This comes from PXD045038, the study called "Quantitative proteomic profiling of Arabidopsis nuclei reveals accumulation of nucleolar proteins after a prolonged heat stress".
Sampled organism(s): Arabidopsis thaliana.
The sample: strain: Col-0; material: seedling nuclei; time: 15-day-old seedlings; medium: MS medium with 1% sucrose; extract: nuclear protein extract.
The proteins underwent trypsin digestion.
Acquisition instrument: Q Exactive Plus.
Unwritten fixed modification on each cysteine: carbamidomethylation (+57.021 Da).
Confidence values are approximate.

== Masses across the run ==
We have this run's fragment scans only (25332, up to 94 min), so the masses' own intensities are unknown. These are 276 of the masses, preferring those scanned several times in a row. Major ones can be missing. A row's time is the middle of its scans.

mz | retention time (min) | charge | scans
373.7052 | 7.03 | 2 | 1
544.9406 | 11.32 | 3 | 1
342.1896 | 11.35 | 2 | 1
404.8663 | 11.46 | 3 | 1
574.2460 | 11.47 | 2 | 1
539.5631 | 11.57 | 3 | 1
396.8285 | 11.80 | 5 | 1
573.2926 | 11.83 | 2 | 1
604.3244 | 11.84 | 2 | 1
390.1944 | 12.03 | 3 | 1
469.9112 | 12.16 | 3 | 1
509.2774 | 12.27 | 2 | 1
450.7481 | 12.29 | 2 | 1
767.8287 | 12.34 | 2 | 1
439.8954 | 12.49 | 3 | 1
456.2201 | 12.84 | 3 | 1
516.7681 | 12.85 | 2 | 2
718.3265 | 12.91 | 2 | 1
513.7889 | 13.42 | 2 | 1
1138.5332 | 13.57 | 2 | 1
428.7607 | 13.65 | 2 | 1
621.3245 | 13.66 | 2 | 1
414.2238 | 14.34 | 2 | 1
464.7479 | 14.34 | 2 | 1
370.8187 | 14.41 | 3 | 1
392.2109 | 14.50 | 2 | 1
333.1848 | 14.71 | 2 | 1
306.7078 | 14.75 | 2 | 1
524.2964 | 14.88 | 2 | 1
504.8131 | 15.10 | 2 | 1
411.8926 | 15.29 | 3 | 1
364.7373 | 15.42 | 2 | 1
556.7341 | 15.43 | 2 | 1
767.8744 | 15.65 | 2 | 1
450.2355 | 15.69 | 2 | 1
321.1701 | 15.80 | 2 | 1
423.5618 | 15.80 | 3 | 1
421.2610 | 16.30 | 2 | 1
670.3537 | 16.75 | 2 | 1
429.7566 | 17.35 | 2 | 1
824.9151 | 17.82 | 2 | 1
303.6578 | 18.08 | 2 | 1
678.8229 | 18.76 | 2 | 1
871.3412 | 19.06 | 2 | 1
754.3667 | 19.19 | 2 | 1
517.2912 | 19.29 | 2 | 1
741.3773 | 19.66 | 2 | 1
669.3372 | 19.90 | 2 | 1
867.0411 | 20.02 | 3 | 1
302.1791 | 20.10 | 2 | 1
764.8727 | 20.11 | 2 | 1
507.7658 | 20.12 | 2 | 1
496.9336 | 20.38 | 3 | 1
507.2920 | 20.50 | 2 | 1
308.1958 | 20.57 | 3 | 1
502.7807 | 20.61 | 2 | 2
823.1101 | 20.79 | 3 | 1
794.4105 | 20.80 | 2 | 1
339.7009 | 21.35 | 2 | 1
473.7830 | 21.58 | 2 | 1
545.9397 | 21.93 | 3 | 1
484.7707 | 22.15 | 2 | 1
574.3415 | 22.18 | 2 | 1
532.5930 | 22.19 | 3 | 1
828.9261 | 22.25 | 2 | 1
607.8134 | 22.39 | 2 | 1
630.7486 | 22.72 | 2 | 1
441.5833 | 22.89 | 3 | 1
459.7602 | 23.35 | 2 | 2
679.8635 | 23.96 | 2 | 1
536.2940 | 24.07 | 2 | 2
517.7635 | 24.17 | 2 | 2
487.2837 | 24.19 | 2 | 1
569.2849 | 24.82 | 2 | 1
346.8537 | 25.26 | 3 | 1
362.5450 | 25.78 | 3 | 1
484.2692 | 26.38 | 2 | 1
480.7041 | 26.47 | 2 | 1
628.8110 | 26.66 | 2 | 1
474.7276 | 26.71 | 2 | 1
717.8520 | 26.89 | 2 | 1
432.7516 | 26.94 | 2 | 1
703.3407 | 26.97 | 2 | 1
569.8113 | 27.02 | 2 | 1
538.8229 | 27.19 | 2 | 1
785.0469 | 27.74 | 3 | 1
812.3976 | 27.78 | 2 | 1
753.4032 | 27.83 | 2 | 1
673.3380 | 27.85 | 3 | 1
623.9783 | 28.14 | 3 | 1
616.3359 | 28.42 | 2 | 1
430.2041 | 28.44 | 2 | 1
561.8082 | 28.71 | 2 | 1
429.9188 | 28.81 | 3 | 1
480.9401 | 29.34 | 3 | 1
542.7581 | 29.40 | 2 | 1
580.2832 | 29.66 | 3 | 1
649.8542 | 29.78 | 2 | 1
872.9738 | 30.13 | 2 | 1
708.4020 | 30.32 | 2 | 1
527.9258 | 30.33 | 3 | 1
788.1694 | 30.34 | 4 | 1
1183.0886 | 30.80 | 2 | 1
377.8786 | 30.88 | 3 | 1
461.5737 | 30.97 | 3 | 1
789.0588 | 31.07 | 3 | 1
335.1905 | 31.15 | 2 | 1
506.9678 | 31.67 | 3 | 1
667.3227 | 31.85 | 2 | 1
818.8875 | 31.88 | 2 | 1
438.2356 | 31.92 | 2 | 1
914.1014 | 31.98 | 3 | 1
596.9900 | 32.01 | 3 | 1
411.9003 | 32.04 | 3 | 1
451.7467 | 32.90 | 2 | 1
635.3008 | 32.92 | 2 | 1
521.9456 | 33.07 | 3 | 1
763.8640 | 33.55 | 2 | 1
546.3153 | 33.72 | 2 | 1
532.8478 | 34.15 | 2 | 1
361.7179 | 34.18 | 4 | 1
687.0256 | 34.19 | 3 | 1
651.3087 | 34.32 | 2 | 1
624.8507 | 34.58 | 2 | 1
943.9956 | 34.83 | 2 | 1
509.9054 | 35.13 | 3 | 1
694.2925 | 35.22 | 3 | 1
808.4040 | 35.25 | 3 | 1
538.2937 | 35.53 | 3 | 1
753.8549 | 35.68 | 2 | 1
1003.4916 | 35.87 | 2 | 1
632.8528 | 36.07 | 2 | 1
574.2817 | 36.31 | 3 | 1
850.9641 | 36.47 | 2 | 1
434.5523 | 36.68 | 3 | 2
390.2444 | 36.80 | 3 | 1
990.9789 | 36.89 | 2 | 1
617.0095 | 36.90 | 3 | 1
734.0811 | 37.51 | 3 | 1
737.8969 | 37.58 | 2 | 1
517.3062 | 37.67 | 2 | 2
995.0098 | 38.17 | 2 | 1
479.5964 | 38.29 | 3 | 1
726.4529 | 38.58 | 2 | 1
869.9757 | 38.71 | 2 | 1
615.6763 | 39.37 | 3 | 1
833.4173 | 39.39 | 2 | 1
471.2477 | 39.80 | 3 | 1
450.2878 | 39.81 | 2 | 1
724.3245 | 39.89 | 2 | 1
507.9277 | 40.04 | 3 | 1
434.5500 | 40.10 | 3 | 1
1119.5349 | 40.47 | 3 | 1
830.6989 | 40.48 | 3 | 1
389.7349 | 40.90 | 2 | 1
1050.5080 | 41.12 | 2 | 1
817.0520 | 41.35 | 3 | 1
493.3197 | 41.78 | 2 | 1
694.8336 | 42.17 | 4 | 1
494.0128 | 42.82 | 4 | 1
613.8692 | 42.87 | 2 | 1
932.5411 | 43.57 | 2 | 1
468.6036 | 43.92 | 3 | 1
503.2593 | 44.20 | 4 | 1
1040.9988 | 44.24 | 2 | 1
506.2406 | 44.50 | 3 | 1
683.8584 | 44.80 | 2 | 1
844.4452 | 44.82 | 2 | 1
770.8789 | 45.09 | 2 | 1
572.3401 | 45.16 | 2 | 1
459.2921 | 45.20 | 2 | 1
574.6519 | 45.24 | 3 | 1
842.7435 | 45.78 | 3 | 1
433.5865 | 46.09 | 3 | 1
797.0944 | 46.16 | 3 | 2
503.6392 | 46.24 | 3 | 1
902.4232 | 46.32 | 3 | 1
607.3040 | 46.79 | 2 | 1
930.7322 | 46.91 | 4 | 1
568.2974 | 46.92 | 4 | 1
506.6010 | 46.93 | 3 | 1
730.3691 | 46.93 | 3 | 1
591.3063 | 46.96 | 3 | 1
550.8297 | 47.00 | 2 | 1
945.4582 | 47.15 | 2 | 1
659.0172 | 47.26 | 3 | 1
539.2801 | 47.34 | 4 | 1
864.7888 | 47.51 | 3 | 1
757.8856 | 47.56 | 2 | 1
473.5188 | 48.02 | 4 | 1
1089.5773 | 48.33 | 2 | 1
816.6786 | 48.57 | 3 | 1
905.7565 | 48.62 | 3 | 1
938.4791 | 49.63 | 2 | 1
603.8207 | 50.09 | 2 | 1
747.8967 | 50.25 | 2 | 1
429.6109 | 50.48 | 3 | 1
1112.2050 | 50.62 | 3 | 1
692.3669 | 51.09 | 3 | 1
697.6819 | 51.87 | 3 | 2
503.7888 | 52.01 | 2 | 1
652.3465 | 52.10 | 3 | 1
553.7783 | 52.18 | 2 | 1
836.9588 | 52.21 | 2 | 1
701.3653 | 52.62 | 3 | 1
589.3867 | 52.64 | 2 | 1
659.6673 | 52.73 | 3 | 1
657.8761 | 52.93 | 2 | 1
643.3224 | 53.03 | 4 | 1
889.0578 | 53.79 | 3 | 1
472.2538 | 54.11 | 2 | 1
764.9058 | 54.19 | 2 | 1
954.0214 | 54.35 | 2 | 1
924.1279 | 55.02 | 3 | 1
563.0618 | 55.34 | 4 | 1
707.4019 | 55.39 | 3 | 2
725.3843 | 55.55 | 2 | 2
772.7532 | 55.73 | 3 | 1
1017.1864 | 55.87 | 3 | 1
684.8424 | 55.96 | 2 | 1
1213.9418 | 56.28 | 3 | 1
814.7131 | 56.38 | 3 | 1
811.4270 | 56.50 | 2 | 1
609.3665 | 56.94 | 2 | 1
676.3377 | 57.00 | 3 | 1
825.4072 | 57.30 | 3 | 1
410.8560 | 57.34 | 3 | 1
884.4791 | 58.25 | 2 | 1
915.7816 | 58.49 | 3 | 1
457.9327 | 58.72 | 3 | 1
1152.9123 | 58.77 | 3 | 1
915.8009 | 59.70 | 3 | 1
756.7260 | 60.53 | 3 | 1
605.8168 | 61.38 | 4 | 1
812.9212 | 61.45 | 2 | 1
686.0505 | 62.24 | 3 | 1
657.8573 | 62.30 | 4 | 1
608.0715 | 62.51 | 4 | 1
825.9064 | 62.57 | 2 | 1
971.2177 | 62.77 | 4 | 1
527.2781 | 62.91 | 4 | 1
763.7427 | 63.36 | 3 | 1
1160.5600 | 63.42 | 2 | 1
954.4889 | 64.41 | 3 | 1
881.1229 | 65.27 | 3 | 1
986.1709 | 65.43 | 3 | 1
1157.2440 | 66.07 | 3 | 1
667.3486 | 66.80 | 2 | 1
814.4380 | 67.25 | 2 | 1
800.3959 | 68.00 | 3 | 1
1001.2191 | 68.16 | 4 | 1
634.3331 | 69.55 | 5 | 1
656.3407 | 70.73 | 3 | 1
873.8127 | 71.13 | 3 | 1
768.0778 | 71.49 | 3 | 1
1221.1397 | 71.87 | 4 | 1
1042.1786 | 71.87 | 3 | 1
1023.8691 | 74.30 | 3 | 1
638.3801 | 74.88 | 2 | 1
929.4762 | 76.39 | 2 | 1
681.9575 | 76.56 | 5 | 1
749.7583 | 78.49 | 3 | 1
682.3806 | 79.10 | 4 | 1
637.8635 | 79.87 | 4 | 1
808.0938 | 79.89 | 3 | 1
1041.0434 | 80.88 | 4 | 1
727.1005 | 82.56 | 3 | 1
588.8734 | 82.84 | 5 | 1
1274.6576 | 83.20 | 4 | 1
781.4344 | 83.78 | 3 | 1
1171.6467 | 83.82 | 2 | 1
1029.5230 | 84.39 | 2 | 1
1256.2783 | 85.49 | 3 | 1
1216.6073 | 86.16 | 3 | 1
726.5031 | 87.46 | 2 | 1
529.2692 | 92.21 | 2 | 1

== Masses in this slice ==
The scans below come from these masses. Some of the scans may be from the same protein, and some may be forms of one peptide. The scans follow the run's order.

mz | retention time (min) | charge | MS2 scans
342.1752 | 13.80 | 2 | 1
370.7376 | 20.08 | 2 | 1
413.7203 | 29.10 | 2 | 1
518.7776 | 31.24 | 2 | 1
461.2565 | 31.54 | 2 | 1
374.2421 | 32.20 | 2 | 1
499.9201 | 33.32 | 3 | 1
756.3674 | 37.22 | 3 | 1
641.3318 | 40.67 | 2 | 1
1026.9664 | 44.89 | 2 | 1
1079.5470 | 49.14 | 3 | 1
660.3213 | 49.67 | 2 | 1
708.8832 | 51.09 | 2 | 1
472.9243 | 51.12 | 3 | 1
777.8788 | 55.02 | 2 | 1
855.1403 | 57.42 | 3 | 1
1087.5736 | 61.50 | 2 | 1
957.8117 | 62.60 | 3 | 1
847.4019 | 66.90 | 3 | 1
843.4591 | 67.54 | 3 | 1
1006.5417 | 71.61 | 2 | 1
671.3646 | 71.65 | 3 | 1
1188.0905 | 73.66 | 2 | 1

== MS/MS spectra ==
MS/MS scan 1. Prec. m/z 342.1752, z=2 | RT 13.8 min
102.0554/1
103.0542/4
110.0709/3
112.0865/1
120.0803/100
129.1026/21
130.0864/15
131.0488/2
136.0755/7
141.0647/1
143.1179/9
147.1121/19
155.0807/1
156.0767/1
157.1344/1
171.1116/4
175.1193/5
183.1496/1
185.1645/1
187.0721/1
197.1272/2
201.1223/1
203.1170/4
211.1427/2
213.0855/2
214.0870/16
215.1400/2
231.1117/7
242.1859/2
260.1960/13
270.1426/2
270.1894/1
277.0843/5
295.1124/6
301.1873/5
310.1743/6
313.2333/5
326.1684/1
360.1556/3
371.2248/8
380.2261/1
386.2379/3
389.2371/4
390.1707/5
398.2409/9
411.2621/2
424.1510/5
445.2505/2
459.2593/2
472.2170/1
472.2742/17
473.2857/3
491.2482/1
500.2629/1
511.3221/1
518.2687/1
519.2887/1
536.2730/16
Matches: no reliable match

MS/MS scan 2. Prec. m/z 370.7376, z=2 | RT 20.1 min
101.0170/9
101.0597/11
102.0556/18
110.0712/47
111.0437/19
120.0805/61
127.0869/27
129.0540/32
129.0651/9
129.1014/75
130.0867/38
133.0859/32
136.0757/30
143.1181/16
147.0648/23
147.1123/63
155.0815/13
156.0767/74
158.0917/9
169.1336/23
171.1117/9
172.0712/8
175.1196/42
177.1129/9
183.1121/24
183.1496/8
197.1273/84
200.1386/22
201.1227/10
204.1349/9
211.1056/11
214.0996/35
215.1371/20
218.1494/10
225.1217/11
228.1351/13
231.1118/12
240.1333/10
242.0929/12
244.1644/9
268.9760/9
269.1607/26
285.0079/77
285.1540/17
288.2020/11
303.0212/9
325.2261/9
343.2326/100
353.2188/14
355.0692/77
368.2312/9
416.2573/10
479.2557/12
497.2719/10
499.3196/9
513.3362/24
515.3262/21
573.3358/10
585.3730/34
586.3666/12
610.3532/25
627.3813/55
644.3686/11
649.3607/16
Matches:
1) INGLPVK (0.70)
Labelled peaks:
m/z 147.1123: y1
m/z 343.2326: y3
m/z 513.3362: y5
m/z 627.3813: y6
m/z 228.1351: b2
m/z 285.1540: b3
m/z 129.1014: y1-H2O
m/z 130.0867: y1-NH3
m/z 610.3532: y6-NH3
m/z 211.1056: b2-NH3
m/z 200.1386: a2

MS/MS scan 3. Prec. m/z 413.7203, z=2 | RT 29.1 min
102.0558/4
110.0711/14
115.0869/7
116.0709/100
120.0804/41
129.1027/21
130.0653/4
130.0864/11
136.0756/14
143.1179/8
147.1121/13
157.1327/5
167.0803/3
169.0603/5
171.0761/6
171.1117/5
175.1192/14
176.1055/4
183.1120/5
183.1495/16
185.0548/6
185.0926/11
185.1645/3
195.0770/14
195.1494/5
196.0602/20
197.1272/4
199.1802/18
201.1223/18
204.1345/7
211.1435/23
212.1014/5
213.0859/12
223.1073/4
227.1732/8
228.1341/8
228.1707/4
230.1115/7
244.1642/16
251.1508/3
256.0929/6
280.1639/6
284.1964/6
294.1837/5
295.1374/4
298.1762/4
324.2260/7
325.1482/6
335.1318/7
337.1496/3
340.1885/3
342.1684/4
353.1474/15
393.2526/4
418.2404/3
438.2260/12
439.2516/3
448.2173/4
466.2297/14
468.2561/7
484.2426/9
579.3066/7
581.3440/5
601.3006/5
Matches:
1) EGSPLLNP (0.90)
Labelled peaks:
m/z 116.0709: y1
m/z 230.1115: y2
m/z 484.2426: b5
m/z 212.1014: y2-H2O
m/z 213.0859: y2-NH3
m/z 439.2516: y4-NH3
m/z 169.0603: b2-H2O
m/z 256.0929: b3-H2O
m/z 353.1474: b4-H2O
m/z 466.2297: b5-H2O
m/z 579.3066: b6-H2O
m/z 102.0558: a1
m/z 280.1639: internal SPL-H2O
m/z 298.1762: internal SPL
m/z 324.2260: internal PLL

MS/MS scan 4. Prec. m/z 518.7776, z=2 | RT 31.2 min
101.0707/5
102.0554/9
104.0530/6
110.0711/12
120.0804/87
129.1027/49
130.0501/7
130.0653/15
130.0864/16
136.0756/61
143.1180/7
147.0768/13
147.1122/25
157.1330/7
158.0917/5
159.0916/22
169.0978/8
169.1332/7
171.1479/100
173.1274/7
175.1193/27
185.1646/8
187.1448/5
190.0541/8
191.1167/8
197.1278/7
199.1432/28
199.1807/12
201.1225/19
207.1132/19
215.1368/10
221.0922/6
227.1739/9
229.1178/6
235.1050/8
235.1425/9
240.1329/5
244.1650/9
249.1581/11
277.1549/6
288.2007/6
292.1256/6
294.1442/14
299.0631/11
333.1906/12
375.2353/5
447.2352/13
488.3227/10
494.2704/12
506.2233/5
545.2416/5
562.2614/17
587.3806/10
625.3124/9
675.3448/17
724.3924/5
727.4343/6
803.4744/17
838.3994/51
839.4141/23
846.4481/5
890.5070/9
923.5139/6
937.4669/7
Matches:
1) VVYLDNWK (0.99)
Labelled peaks:
m/z 147.1122: y1
m/z 333.1906: y2
m/z 447.2352: y3
m/z 562.2614: y4
m/z 675.3448: y5
m/z 838.3994: y6
m/z 937.4669: y7
m/z 199.1432: b2
m/z 129.1027: y1-H2O
m/z 130.0864: y1-NH3
m/z 545.2416: y4-NH3
m/z 171.1479: a2
m/z 506.2233: internal YLDN
m/z 136.0756: imm(Y)
m/z 159.0916: imm(W)

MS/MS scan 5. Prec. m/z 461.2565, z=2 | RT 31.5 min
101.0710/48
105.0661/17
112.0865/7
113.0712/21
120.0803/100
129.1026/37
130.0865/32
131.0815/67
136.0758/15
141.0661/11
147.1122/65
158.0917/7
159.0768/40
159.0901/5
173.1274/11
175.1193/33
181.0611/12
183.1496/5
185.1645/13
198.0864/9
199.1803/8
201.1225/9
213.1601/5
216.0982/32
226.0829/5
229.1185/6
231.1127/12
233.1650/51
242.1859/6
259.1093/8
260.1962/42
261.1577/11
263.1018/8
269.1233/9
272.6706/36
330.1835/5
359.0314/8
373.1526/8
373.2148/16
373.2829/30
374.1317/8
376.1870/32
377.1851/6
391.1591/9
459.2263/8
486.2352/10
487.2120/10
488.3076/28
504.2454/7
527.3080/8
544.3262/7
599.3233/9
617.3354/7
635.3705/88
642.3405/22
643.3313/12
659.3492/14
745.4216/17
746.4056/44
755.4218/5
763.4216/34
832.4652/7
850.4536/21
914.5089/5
Matches:
1) ASQFDLLK (0.99)
Labelled peaks:
m/z 147.1122: y1
m/z 260.1962: y2
m/z 373.2829: y3
m/z 488.3076: y4
m/z 635.3705: y5
m/z 763.4216: y6
m/z 850.4536: y7
m/z 159.0768: b2
m/z 129.1026: y1-H2O
m/z 130.0865: y1-NH3
m/z 242.1859: y2-H2O
m/z 745.4216: y6-H2O
m/z 746.4056: y6-NH3
m/z 373.2148: y6-H2O^2
m/z 832.4652: y7-H2O
m/z 141.0661: b2-H2O
m/z 269.1233: b3-H2O
m/z 131.0815: a2
m/z 198.0864: internal SQ-H2O
m/z 201.1225: internal DL-CO
m/z 216.0982: internal SQ
m/z 229.1185: internal DL
m/z 263.1018: internal FD
m/z 376.1870: internal FDL
m/z 391.1591: internal QFD
m/z 504.2454: internal QFDL
m/z 101.0710: imm(Q)
m/z 120.0803: imm(F)

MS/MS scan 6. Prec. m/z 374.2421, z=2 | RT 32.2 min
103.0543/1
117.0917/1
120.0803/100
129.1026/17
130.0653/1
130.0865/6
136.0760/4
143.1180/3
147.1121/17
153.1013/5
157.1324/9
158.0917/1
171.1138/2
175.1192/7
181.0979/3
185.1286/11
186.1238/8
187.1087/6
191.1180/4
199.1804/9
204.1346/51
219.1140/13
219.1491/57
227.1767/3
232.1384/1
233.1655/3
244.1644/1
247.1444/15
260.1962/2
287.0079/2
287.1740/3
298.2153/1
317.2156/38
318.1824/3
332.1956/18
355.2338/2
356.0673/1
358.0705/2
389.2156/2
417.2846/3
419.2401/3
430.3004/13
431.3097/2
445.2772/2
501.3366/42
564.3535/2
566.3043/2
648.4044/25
Matches:
1) VFALIGK (0.99)
Labelled peaks:
m/z 147.1121: y1
m/z 204.1346: y2
m/z 317.2156: y3
m/z 430.3004: y4
m/z 501.3366: y5
m/z 648.4044: y6
m/z 247.1444: b2
m/z 318.1824: b3
m/z 129.1026: y1-H2O
m/z 130.0865: y1-NH3
m/z 186.1238: y2-H2O
m/z 187.1087: y2-NH3
m/z 219.1491: a2
m/z 143.1180: internal IG-CO
m/z 157.1324: internal AL-CO
m/z 171.1138: internal IG
m/z 185.1286: internal AL
m/z 191.1180: internal FA-CO
m/z 219.1140: internal FA
m/z 332.1956: internal FAL
m/z 355.2338: internal ALIG
m/z 445.2772: internal FALI
m/z 120.0803: imm(F)

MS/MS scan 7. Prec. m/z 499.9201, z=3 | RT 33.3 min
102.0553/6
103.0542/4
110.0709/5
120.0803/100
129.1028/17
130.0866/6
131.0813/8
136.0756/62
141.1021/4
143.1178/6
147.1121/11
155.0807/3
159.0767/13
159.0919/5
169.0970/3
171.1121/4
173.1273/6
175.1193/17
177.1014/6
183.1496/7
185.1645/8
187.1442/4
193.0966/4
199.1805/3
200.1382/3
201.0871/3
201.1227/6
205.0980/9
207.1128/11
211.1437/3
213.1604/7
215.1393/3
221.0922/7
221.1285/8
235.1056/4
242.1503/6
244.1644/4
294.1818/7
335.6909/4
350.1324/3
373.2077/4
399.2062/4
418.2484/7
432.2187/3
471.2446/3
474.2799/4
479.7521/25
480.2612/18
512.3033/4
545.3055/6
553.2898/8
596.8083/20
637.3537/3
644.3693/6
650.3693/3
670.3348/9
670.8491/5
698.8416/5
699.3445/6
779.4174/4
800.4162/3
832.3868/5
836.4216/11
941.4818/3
Matches:
1) TGFSFPASIGDSRR (0.99)
Labelled peaks:
m/z 175.1193: y1
m/z 418.2484: y3
m/z 479.7521: y9^2
m/z 553.2898: y10^2
m/z 596.8083: y11^2
m/z 670.3348: y12^2
m/z 698.8416: y13^2
m/z 159.0767: b2
m/z 941.4818: y9-NH3
m/z 471.2446: y9-NH3^2
m/z 131.0813: a2
m/z 120.0803: imm(F)
m/z 699.3445: y13^2 iso1

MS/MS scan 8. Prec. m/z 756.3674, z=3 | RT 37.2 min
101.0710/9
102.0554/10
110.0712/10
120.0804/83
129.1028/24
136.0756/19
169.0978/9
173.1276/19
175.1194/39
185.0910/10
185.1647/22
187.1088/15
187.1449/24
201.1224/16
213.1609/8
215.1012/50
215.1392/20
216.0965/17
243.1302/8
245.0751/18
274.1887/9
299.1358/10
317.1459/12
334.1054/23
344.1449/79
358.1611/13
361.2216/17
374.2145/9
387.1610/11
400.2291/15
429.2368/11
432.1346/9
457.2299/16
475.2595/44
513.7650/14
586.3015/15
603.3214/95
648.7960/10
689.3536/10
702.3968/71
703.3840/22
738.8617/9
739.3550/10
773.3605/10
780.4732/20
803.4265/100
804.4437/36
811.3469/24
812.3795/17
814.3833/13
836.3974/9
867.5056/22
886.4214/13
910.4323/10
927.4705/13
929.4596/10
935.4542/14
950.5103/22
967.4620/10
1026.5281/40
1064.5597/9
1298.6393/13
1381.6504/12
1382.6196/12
Matches:
1) VDEISQTIDSDNFTVQNSVR (0.99)
Labelled peaks:
m/z 175.1194: y1
m/z 274.1887: y2
m/z 361.2216: y3
m/z 475.2595: y4
m/z 603.3214: y5
m/z 702.3968: y6
m/z 803.4265: y7
m/z 950.5103: y8
m/z 1064.5597: y9
m/z 1381.6504: y12
m/z 215.1012: b2
m/z 344.1449: b3
m/z 457.2299: b4
m/z 773.3605: b7
m/z 586.3015: y5-NH3
m/z 738.8617: y13-H2O^2
m/z 739.3550: y13-NH3^2
m/z 187.1088: a2
m/z 429.2368: a4
m/z 173.1276: internal IS-CO
m/z 187.1449: internal TI-CO
m/z 201.1224: internal IS
m/z 215.1392: internal TI
m/z 216.0965: internal SQ
m/z 245.0751: internal DE
m/z 299.1358: internal SQT-H2O
m/z 317.1459: internal SQT
m/z 358.1611: internal DEI
m/z 432.1346: internal DSDN
m/z 101.0710: imm(Q)
m/z 102.0554: imm(E)
m/z 120.0804: imm(F)

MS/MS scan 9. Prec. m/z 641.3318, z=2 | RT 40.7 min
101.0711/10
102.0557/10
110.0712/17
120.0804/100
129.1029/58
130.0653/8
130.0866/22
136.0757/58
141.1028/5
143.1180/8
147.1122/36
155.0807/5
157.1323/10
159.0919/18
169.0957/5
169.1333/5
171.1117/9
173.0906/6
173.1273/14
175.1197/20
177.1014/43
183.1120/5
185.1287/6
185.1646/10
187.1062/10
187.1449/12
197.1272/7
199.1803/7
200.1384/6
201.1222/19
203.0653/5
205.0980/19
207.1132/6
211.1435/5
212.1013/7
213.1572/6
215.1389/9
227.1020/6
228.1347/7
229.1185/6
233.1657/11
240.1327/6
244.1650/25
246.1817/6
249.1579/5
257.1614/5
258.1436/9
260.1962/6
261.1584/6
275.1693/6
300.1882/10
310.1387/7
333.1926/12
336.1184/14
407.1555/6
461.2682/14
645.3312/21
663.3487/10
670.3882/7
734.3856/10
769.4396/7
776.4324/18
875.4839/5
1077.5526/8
Matches:
1) GFSDSVSEGRLK (0.25)
Labelled peaks:
m/z 147.1122: y1
m/z 260.1962: y2
m/z 875.4839: y8
m/z 1077.5526: y10
m/z 205.0980: b2
m/z 407.1555: b4
m/z 129.1029: y1-H2O
m/z 130.0866: y1-NH3
m/z 177.1014: a2
m/z 102.0557: imm(E)
m/z 120.0804: imm(F)

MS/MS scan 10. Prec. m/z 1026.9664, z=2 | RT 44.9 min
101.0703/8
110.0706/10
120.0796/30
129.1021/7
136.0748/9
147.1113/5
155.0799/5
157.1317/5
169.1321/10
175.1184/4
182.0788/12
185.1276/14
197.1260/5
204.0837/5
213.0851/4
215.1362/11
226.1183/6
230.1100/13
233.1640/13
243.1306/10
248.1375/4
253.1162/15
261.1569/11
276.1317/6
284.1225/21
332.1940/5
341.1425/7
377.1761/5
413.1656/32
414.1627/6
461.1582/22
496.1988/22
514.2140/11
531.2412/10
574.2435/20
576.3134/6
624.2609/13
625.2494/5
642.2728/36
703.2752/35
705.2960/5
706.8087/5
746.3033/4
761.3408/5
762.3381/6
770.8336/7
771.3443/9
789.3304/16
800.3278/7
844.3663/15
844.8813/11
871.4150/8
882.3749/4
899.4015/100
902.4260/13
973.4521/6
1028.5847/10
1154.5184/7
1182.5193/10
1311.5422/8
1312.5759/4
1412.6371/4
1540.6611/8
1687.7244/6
Matches: no confident match

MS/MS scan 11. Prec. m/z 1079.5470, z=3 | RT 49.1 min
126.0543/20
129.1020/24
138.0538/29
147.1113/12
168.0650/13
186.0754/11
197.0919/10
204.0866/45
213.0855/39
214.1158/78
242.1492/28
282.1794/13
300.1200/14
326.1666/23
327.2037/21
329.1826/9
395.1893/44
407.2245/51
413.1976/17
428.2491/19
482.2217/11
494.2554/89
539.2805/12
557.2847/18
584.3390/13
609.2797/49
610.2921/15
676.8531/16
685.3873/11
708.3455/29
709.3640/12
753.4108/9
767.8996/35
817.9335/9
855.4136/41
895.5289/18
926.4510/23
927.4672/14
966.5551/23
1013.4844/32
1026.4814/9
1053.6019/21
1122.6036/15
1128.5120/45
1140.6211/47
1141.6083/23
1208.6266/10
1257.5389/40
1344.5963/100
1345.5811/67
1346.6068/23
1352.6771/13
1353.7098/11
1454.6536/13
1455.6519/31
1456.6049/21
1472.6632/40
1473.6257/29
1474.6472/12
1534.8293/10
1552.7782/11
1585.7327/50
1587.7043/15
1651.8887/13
Matches:
1) VNITEKPIASSPDLSVLQSEDSAFVDSPYK (0.99)
Labelled peaks:
m/z 147.1113: y1
m/z 407.2245: y3
m/z 494.2554: y4
m/z 609.2797: y5
m/z 708.3455: y6
m/z 855.4136: y7
m/z 926.4510: y8
m/z 1013.4844: y9
m/z 1128.5120: y10
m/z 1257.5389: y11
m/z 1344.5963: y12
m/z 1472.6632: y13
m/z 1585.7327: y14
m/z 214.1158: b2
m/z 327.2037: b3
m/z 428.2491: b4
m/z 557.2847: b5
m/z 685.3873: b6
m/z 895.5289: b8
m/z 966.5551: b9
m/z 1053.6019: b10
m/z 1140.6211: b11
m/z 1352.6771: b13
m/z 676.8531: b13^2
m/z 1651.8887: b16
m/z 129.1020: y1-H2O
m/z 1454.6536: y13-H2O
m/z 1455.6519: y13-NH3
m/z 197.0919: b2-NH3
m/z 539.2805: b5-H2O
m/z 1122.6036: b11-H2O
m/z 1534.8293: b15-H2O
m/z 767.8996: b15-H2O^2
m/z 817.9335: b16-NH3^2
m/z 213.0855: internal PD
m/z 242.1492: internal LQ
m/z 282.1794: internal PIA
m/z 326.1666: internal PDL
m/z 413.1976: internal SPDL

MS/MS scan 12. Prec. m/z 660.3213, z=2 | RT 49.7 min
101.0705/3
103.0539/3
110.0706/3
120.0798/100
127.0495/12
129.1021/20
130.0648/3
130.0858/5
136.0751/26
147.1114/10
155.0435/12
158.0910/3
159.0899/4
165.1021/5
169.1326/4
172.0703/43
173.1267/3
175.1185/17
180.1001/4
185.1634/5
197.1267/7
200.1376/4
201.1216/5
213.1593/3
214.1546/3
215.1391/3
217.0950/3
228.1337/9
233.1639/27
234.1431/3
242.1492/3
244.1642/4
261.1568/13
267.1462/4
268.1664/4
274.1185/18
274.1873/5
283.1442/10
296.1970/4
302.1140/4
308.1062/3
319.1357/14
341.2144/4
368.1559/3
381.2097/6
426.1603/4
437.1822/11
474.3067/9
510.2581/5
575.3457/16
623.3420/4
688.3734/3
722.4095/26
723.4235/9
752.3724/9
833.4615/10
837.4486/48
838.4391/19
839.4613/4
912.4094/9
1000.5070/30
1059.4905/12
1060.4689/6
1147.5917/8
Matches:
1) LFFCEIEFSK (0.99)
Labelled peaks:
m/z 147.1114: y1
m/z 234.1431: y2
m/z 381.2097: y3
m/z 510.2581: y4
m/z 623.3420: y5
m/z 752.3724: y6
m/z 912.4094: y7
m/z 1059.4905: y8
m/z 261.1568: b2
m/z 129.1021: y1-H2O
m/z 130.0858: y1-NH3
m/z 233.1639: a2
m/z 120.0798: imm(F)

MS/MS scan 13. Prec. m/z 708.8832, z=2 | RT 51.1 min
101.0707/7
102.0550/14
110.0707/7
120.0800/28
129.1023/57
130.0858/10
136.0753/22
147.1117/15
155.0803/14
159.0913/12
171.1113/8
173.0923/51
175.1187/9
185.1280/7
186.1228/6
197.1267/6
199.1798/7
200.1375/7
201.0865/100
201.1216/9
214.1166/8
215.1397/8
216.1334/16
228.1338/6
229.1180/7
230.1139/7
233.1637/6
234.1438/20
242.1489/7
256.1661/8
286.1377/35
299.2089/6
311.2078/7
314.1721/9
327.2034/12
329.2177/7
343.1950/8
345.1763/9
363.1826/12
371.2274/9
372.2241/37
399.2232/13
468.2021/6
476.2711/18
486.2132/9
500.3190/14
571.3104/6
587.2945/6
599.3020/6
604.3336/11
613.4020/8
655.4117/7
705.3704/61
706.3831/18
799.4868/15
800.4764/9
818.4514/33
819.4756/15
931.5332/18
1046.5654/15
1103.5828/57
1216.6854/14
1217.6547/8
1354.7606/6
Matches:
1) AEIGDLITQLESK (0.99)
Labelled peaks:
m/z 147.1117: y1
m/z 234.1438: y2
m/z 363.1826: y3
m/z 476.2711: y4
m/z 604.3336: y5
m/z 705.3704: y6
m/z 818.4514: y7
m/z 931.5332: y8
m/z 1046.5654: y9
m/z 1103.5828: y10
m/z 1216.6854: y11
m/z 201.0865: b2
m/z 314.1721: b3
m/z 486.2132: b5
m/z 599.3020: b6
m/z 129.1023: y1-H2O
m/z 130.0858: y1-NH3
m/z 216.1334: y2-H2O
m/z 345.1763: y3-H2O
m/z 587.2945: y5-NH3
m/z 468.2021: b5-H2O
m/z 173.0923: a2
m/z 171.1113: internal IG
m/z 197.1267: internal IT-H2O
m/z 201.1216: internal DL-CO
m/z 215.1397: internal IT
m/z 229.1180: internal DL
m/z 230.1139: internal TQ
m/z 242.1489: internal QL
m/z 286.1377: internal IGD
m/z 343.1950: internal ITQ
m/z 399.2232: internal IGDL
m/z 101.0707: imm(Q)
m/z 102.0550: imm(E)

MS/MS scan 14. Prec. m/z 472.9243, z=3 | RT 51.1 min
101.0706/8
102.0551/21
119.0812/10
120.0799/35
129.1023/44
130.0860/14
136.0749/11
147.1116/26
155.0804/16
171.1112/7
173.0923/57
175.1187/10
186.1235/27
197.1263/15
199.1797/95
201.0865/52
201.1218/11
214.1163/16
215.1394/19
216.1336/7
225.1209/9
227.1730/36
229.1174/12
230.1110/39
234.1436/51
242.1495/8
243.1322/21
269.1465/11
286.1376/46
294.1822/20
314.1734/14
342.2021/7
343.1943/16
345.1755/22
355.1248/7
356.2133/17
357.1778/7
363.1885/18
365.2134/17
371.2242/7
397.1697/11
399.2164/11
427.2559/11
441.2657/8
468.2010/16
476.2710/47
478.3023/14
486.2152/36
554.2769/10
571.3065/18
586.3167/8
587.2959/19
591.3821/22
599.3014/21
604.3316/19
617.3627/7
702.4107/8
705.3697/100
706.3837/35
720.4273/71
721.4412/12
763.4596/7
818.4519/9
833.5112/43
Same neutral mass as scan 13, at another charge and at about the same time. The peaks in common include scan 13's b6, y1, y2, y3, y4, y5, y6 and y7.
Matches:
1) AEIGDLITQLESK (0.99)
Labelled peaks:
m/z 147.1116: y1
m/z 234.1436: y2
m/z 363.1885: y3
m/z 476.2710: y4
m/z 604.3316: y5
m/z 705.3697: y6
m/z 818.4519: y7
m/z 201.0865: b2
m/z 314.1734: b3
m/z 486.2152: b5
m/z 599.3014: b6
m/z 129.1023: y1-H2O
m/z 130.0860: y1-NH3
m/z 216.1336: y2-H2O
m/z 345.1755: y3-H2O
m/z 586.3167: y5-H2O
m/z 587.2959: y5-NH3
m/z 468.2010: b5-H2O
m/z 173.0923: a2
m/z 571.3065: a6
m/z 286.1376: internal IGD
m/z 342.2021: internal DLI
m/z 343.1943: internal ITQ
m/z 101.0706: imm(Q)
m/z 102.0551: imm(E)

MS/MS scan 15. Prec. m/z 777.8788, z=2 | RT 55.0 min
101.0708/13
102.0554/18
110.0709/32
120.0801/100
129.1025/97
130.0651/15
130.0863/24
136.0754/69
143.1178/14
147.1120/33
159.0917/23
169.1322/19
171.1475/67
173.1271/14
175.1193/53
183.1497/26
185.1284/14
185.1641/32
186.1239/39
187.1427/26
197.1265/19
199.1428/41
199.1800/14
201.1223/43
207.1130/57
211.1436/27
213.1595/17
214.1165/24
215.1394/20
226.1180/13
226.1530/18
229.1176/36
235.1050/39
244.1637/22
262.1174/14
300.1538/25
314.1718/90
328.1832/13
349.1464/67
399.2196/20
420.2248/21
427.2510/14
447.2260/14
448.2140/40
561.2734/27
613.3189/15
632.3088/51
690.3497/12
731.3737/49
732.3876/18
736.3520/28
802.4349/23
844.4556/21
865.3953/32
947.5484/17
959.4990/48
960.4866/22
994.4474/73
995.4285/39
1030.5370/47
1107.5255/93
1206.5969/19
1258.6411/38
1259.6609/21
Matches:
1) SFNVIEEFNNWR (0.90)
Labelled peaks:
m/z 175.1193: y1
m/z 736.3520: y5
m/z 865.3953: y6
m/z 994.4474: y7
m/z 1107.5255: y8
m/z 1206.5969: y9
m/z 235.1050: b2
m/z 349.1464: b3
m/z 448.2140: b4
m/z 690.3497: b6
m/z 207.1130: a2
m/z 420.2248: a4
m/z 102.0554: imm(E)
m/z 120.0801: imm(F)
m/z 159.0917: imm(W)

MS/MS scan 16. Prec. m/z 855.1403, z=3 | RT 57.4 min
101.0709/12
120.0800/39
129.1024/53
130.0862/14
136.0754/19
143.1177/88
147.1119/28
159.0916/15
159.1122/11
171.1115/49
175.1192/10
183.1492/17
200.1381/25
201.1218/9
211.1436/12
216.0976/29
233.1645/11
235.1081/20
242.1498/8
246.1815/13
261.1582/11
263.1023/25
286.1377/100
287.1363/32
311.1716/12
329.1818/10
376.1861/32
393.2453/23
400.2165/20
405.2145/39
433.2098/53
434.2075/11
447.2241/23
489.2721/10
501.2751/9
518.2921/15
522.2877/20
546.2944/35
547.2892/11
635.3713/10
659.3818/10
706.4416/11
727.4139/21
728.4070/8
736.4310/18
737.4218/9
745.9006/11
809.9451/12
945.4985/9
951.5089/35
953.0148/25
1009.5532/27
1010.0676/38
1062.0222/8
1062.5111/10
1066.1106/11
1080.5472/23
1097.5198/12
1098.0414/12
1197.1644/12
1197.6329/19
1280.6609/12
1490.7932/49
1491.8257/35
Matches:
1) AVDFIISQAKPLSLESQTIEFVK (0.99)
Labelled peaks:
m/z 147.1119: y1
m/z 246.1815: y2
m/z 393.2453: y3
m/z 522.2877: y4
m/z 635.3713: y5
m/z 736.4310: y6
m/z 951.5089: y8
m/z 1080.5472: y9
m/z 1280.6609: y11
m/z 1490.7932: y13
m/z 745.9006: y13^2
m/z 809.9451: y14^2
m/z 953.0148: y17^2
m/z 1009.5532: y18^2
m/z 1066.1106: y19^2
m/z 1197.1644: y21^2
m/z 171.1115: b2
m/z 286.1377: b3
m/z 433.2098: b4
m/z 546.2944: b5
m/z 659.3818: b6
m/z 945.4985: b9
m/z 129.1024: y1-H2O
m/z 130.0862: y1-NH3
m/z 728.4070: b7-H2O
m/z 143.1177: a2
m/z 518.2921: a5
m/z 183.1492: internal PL-CO
m/z 200.1381: internal AK
m/z 201.1218: internal IS
m/z 211.1436: internal PL
m/z 216.0976: internal SQ
m/z 233.1645: internal FI-CO
m/z 235.1081: internal DF-CO
m/z 261.1582: internal FI
m/z 263.1023: internal DF
m/z 311.1716: internal ISQ-H2O
m/z 329.1818: internal ISQ
m/z 376.1861: internal DFI
m/z 400.2165: internal ISQA
m/z 101.0709: imm(Q)
m/z 120.0800: imm(F)

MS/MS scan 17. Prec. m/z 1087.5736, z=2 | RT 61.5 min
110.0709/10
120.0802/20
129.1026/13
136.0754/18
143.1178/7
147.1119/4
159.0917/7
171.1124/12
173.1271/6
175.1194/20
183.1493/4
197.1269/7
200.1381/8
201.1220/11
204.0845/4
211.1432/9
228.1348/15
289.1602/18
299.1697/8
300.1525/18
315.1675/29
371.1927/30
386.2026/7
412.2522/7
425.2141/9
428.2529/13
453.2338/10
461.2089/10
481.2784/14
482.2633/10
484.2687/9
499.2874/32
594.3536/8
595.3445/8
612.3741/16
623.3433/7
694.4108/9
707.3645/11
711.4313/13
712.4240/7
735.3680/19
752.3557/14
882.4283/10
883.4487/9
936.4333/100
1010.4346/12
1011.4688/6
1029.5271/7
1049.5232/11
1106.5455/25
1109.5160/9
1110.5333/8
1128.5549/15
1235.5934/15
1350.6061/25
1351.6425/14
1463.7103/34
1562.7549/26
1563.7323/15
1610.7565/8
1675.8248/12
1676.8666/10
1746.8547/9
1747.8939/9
Matches:
1) SLNIAIVLDEGLPSPTESYR (0.99)
Labelled peaks:
m/z 175.1194: y1
m/z 425.2141: y3
m/z 752.3557: y6
m/z 936.4333: y8
m/z 1049.5232: y9
m/z 1106.5455: y10
m/z 1235.5934: y11
m/z 1350.6061: y12
m/z 1463.7103: y13
m/z 1562.7549: y14
m/z 1675.8248: y15
m/z 201.1220: b2
m/z 315.1675: b3
m/z 428.2529: b4
m/z 499.2874: b5
m/z 612.3741: b6
m/z 711.4313: b7
m/z 481.2784: b5-H2O
m/z 482.2633: b5-NH3
m/z 594.3536: b6-H2O
m/z 595.3445: b6-NH3
m/z 694.4108: b7-NH3
m/z 173.1271: a2
m/z 143.1178: internal GL-CO
m/z 171.1124: internal GL
m/z 183.1493: internal LP-CO
m/z 200.1381: internal LN-CO
m/z 211.1432: internal LP
m/z 228.1348: internal LN
m/z 299.1697: internal NIA
m/z 300.1525: internal EGL
m/z 412.2522: internal LNIA
m/z 136.0754: imm(Y)

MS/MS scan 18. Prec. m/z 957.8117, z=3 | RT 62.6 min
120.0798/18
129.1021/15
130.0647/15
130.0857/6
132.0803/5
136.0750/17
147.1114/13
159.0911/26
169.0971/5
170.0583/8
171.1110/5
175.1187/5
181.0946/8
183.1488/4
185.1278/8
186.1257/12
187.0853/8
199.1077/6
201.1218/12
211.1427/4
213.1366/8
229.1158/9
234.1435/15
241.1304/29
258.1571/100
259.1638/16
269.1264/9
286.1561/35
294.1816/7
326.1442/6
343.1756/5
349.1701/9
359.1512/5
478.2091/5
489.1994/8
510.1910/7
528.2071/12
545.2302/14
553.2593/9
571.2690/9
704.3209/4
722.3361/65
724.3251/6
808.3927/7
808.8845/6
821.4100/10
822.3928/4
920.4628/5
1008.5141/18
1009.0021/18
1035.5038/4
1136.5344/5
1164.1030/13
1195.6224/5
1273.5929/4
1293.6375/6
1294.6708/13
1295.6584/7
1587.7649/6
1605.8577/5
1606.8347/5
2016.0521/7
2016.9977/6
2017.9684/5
Matches:
1) WVGSDPTLPAFLLNSHTDVVPFEDSK (0.99)
Labelled peaks:
m/z 147.1114: y1
m/z 234.1435: y2
m/z 349.1701: y3
m/z 478.2091: y4
m/z 722.3361: y6
m/z 821.4100: y7
m/z 920.4628: y8
m/z 1035.5038: y9
m/z 1136.5344: y10
m/z 1273.5929: y11
m/z 1587.7649: y14
m/z 1008.5141: y18^2
m/z 1164.1030: y21^2
m/z 1293.6375: y24^2
m/z 286.1561: b2
m/z 343.1756: b3
m/z 545.2302: b5
m/z 129.1021: y1-H2O
m/z 130.0857: y1-NH3
m/z 704.3209: y6-H2O
m/z 258.1571: a2
m/z 169.0971: internal PA
m/z 171.1110: internal PT-CO
m/z 183.1488: internal LP-CO
m/z 199.1077: internal PT
m/z 211.1427: internal LP
m/z 326.1442: internal SHT
m/z 489.1994: internal PFED
m/z 120.0798: imm(F)
m/z 159.0911: imm(W)

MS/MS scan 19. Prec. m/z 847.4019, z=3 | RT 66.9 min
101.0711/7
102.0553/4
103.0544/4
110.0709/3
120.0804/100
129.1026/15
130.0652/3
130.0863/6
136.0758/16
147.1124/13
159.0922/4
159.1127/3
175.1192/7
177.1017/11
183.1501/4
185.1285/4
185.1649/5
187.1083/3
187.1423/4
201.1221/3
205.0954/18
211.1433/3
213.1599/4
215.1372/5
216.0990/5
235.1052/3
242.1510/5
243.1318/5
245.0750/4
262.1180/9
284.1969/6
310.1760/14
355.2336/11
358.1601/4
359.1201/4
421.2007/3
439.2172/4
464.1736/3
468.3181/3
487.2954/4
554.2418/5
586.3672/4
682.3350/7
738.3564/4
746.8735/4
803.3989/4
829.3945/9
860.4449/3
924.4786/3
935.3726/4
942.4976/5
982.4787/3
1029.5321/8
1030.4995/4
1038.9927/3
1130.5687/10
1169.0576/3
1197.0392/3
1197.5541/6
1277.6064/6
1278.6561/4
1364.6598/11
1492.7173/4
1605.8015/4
Matches:
1) FGGSDNDELLQSFTSLFKDEYK (0.99)
Labelled peaks:
m/z 147.1124: y1
m/z 310.1760: y2
m/z 439.2172: y3
m/z 554.2418: y4
m/z 682.3350: y5
m/z 829.3945: y6
m/z 942.4976: y7
m/z 1029.5321: y8
m/z 1130.5687: y9
m/z 1364.6598: y11
m/z 1492.7173: y12
m/z 746.8735: y12^2
m/z 1605.8015: y13
m/z 803.3989: y13^2
m/z 924.4786: y15^2
m/z 1038.9927: y17^2
m/z 1197.0392: y21^2
m/z 205.0954: b2
m/z 262.1180: b3
m/z 464.1736: b5
m/z 935.3726: b9
m/z 1197.5541: b21^2
m/z 129.1026: y1-H2O
m/z 130.0863: y1-NH3
m/z 421.2007: y3-H2O
m/z 738.3564: y12-NH3^2
m/z 1030.4995: y17-NH3^2
m/z 177.1017: a2
m/z 201.1221: internal SL
m/z 215.1372: internal EL-CO
m/z 235.1052: internal SF
m/z 242.1510: internal LQ
m/z 243.1318: internal EL
m/z 245.0750: internal DE
m/z 355.2336: internal LLQ
m/z 358.1601: internal DEL
m/z 359.1201: internal NDE
m/z 101.0711: imm(Q)
m/z 102.0553: imm(E)
m/z 120.0804: imm(F)
m/z 136.0758: imm(Y)

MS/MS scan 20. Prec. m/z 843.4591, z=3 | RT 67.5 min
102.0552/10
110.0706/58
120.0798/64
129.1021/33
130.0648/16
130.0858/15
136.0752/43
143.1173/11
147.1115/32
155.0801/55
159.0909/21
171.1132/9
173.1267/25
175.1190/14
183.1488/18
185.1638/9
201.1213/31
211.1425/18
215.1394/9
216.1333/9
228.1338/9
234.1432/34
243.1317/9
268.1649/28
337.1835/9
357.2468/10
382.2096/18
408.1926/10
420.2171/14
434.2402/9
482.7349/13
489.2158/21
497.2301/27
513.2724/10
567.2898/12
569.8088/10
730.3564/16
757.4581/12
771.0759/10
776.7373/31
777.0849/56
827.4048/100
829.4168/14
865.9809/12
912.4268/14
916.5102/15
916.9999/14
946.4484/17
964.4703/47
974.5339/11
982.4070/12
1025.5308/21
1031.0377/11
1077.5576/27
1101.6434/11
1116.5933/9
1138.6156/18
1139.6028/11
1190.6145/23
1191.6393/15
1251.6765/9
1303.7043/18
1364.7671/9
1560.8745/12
Matches:
1) LSPGLNDTGISGIILLHPYFWSK (0.99)
Labelled peaks:
m/z 147.1115: y1
m/z 234.1432: y2
m/z 420.2171: y3
m/z 567.2898: y4
m/z 730.3564: y5
m/z 827.4048: y6
m/z 964.4703: y7
m/z 482.7349: y7^2
m/z 1077.5576: y8
m/z 1190.6145: y9
m/z 1303.7043: y10
m/z 1560.8745: y13
m/z 865.9809: y15^2
m/z 916.5102: y16^2
m/z 1031.0377: y18^2
m/z 201.1213: b2
m/z 1191.6393: b22^2
m/z 129.1021: y1-H2O
m/z 130.0858: y1-NH3
m/z 216.1333: y2-H2O
m/z 946.4484: y7-H2O
m/z 337.1835: b4-H2O
m/z 1139.6028: b21-NH3^2
m/z 173.1267: a2
m/z 143.1173: internal GL-CO
m/z 155.0801: internal PG
m/z 171.1132: internal GL
m/z 228.1338: internal LN
m/z 268.1649: internal PGL
m/z 382.2096: internal PGLN
m/z 408.1926: internal PYF
m/z 497.2301: internal PGLND
m/z 110.0706: imm(H)
m/z 120.0798: imm(F)
m/z 136.0752: imm(Y)
m/z 159.0909: imm(W)

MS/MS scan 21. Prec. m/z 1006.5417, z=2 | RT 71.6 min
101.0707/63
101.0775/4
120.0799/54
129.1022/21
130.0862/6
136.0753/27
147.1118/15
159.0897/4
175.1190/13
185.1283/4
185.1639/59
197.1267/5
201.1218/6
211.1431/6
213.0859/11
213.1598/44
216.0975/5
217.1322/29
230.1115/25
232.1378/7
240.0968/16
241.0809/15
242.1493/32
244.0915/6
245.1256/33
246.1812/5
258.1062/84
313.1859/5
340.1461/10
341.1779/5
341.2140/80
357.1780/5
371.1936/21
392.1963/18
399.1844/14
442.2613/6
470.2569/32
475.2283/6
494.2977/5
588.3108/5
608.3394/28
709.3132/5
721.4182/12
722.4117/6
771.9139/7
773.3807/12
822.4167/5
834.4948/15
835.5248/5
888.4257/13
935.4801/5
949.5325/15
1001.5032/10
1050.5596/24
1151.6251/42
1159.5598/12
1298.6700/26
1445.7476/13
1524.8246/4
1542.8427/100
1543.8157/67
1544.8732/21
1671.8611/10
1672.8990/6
Matches:
1) VLQEPFFTTDLLNTFVK (0.99)
Labelled peaks:
m/z 147.1118: y1
m/z 246.1812: y2
m/z 494.2977: y4
m/z 608.3394: y5
m/z 721.4182: y6
m/z 834.4948: y7
m/z 949.5325: y8
m/z 1151.6251: y10
m/z 1445.7476: y12
m/z 1542.8427: y13
m/z 771.9139: y13^2
m/z 1671.8611: y14
m/z 213.1598: b2
m/z 341.2140: b3
m/z 470.2569: b4
m/z 129.1022: y1-H2O
m/z 130.0862: y1-NH3
m/z 1524.8246: y13-H2O
m/z 185.1639: a2
m/z 442.2613: a4
m/z 216.0975: internal NT
m/z 217.1322: internal PF-CO
m/z 230.1115: internal QE-CO
m/z 240.0968: internal QE-H2O
m/z 242.1493: internal LQ
m/z 245.1256: internal PF
m/z 258.1062: internal QE
m/z 371.1936: internal LQE
m/z 392.1963: internal PFF
m/z 709.3132: internal PFFTTD
m/z 101.0707: imm(Q)
m/z 120.0799: imm(F)

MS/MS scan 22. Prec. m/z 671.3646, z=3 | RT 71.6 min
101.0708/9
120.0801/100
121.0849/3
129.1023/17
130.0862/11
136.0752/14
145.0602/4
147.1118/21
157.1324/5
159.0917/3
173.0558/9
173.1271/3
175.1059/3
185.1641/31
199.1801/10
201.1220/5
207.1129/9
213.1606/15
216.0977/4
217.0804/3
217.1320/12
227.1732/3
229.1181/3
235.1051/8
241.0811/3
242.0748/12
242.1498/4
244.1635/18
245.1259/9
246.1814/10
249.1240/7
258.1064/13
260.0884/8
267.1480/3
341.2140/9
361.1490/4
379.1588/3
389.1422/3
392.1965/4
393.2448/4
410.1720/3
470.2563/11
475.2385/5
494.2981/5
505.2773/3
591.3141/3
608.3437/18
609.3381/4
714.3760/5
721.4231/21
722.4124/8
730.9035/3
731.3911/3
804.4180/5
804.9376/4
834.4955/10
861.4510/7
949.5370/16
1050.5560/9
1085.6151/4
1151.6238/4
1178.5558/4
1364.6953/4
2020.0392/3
Same neutral mass as scan 21, at another charge and at about the same time. Shared peaks include scan 21's y1, y2, y4, y5, y6, y7, y8 and y10.
Matches:
1) VLQEPFFTTDLLNTFVK (0.99)
Labelled peaks:
m/z 147.1118: y1
m/z 246.1814: y2
m/z 393.2448: y3
m/z 494.2981: y4
m/z 608.3437: y5
m/z 721.4231: y6
m/z 834.4955: y7
m/z 949.5370: y8
m/z 1050.5560: y9
m/z 1151.6238: y10
m/z 213.1606: b2
m/z 341.2140: b3
m/z 470.2563: b4
m/z 714.3760: b6
m/z 861.4510: b7
m/z 1178.5558: b10
m/z 129.1023: y1-H2O
m/z 130.0862: y1-NH3
m/z 591.3141: y5-NH3
m/z 185.1641: a2
m/z 199.1801: internal LL-CO
m/z 201.1220: internal DL-CO
m/z 216.0977: internal NT
m/z 217.0804: internal TD
m/z 217.1320: internal PF-CO
m/z 227.1732: internal LL
m/z 229.1181: internal DL
m/z 242.1498: internal LQ
m/z 245.1259: internal PF
m/z 249.1240: internal FT
m/z 258.1064: internal QE
m/z 392.1965: internal PFF
m/z 101.0708: imm(Q)
m/z 120.0801: imm(F)
m/z 121.0849: imm(F) iso1

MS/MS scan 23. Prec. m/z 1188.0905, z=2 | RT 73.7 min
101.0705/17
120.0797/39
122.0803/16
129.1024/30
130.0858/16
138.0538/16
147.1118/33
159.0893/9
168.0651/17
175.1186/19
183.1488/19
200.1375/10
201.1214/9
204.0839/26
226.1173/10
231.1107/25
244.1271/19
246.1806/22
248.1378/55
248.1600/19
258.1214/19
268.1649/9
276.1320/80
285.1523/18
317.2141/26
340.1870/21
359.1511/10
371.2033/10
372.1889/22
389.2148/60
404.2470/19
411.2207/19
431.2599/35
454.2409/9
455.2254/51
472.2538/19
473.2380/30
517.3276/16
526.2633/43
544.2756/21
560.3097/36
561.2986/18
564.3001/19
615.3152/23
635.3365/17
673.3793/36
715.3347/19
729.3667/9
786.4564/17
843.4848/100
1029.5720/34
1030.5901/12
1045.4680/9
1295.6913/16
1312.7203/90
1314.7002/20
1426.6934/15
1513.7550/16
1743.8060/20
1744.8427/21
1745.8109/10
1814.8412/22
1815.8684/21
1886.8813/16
Matches:
1) QFLTAADDSNPWWGLLENAVK (0.99)
Labelled peaks:
m/z 147.1118: y1
m/z 246.1806: y2
m/z 317.2141: y3
m/z 431.2599: y4
m/z 560.3097: y5
m/z 673.3793: y6
m/z 786.4564: y7
m/z 843.4848: y8
m/z 1029.5720: y9
m/z 1312.7203: y11
m/z 1513.7550: y13
m/z 1743.8060: y15
m/z 1814.8412: y16
m/z 276.1320: b2
m/z 389.2148: b3
m/z 561.2986: b5
m/z 1815.8684: b16
m/z 129.1024: y1-H2O
m/z 130.0858: y1-NH3
m/z 1295.6913: y11-NH3
m/z 258.1214: b2-H2O
m/z 371.2033: b3-H2O
m/z 372.1889: b3-NH3
m/z 472.2538: b4-H2O
m/z 473.2380: b4-NH3
m/z 544.2756: b5-NH3
m/z 615.3152: b6-NH3
m/z 729.3667: b7-H2O
m/z 1045.4680: b10-H2O
m/z 101.0705: a1
m/z 248.1378: a2
m/z 226.1173: internal TAA-H2O
m/z 244.1271: internal TAA
m/z 285.1523: internal NAV
m/z 359.1511: internal TAAD
m/z 120.0797: imm(F)
m/z 159.0893: imm(W)

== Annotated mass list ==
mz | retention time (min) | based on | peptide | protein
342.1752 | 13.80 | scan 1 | unknown | -
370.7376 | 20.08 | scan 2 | INGLPVK (uncertain) | At5g58330, if the peptide is right
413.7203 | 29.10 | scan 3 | EGSPLLNP | PAP2
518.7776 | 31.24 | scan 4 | VVYLDNWK | OST3B (or a close relative)
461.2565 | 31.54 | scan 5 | ASQFDLLK | F20D10.340
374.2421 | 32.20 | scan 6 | VFALIGK | RNC1
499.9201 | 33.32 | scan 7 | TGFSFPASIGDSRR | FAP1
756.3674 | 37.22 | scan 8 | VDEISQTIDSDNFTVQNSVR | PAP2
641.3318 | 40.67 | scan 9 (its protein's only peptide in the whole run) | GFSDSVSEGRLK (only a guess) | hypothetical protein (A0A7G2F8W2), if the peptide is right (rests on one peptide)
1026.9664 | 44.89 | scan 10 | unknown | -
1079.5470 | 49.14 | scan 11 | VNITEKPIASSPDLSVLQSEDSAFVDSPYK | PSRP2
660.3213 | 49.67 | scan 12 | LFFCEIEFSK | OST3B
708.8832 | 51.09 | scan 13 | AEIGDLITQLESK | PAP2
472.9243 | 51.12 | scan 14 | AEIGDLITQLESK | PAP2
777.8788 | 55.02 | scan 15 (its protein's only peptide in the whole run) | SFNVIEEFNNWR | Translation initiation factor eIF2B subunit alpha (A0A1P8AVS2) (rests on one peptide)
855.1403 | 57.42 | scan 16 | AVDFIISQAKPLSLESQTIEFVK | F20D10.340
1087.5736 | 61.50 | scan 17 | SLNIAIVLDEGLPSPTESYR | F20D10.340
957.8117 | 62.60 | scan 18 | WVGSDPTLPAFLLNSHTDVVPFEDSK | F20D10.340
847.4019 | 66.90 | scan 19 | FGGSDNDELLQSFTSLFKDEYK | FAP1
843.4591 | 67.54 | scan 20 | LSPGLNDTGISGIILLHPYFWSK | CXE12
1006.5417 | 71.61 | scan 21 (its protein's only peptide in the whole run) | VLQEPFFTTDLLNTFVK | SPX2 (rests on one peptide)
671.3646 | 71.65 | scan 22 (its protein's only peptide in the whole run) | VLQEPFFTTDLLNTFVK | SPX2 (rests on one peptide)
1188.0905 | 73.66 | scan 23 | QFLTAADDSNPWWGLLENAVK | F20D10.340

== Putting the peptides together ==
- Scans 3, 8, 13 and 14: 3 peptides of Probable plastid-lipid-associated protein 2, chloroplastic (PAP2, O49629). These scans cover residues 109-121, 162-181 and 303-310 of its 310 residues.
- Scans 4 and 12: 2 peptides of Probable dolichyl-diphosphooligosaccharide--protein glycosyltransferase subunit 3B (OST3B, Q9SYB5). These scans cover residues 115-124 and 325-332 of its 346 residues. 1 of the peptides could also come from a close relative.
- Scans 5, 16, 17, 18 and 23: 5 peptides of N-acyl-aliphatic-L-amino acid amidohydrolase (F20D10.340, Q9SZM2). These scans cover residues 46-68, 77-102, 178-197, 243-250 and 344-364 of its 753 residues.
- Scans 7 and 19: 2 peptides of Fatty-acid-binding protein 1 (FAP1, Q9M1X2). These scans cover residues 83-96 and 191-212 of its 279 residues.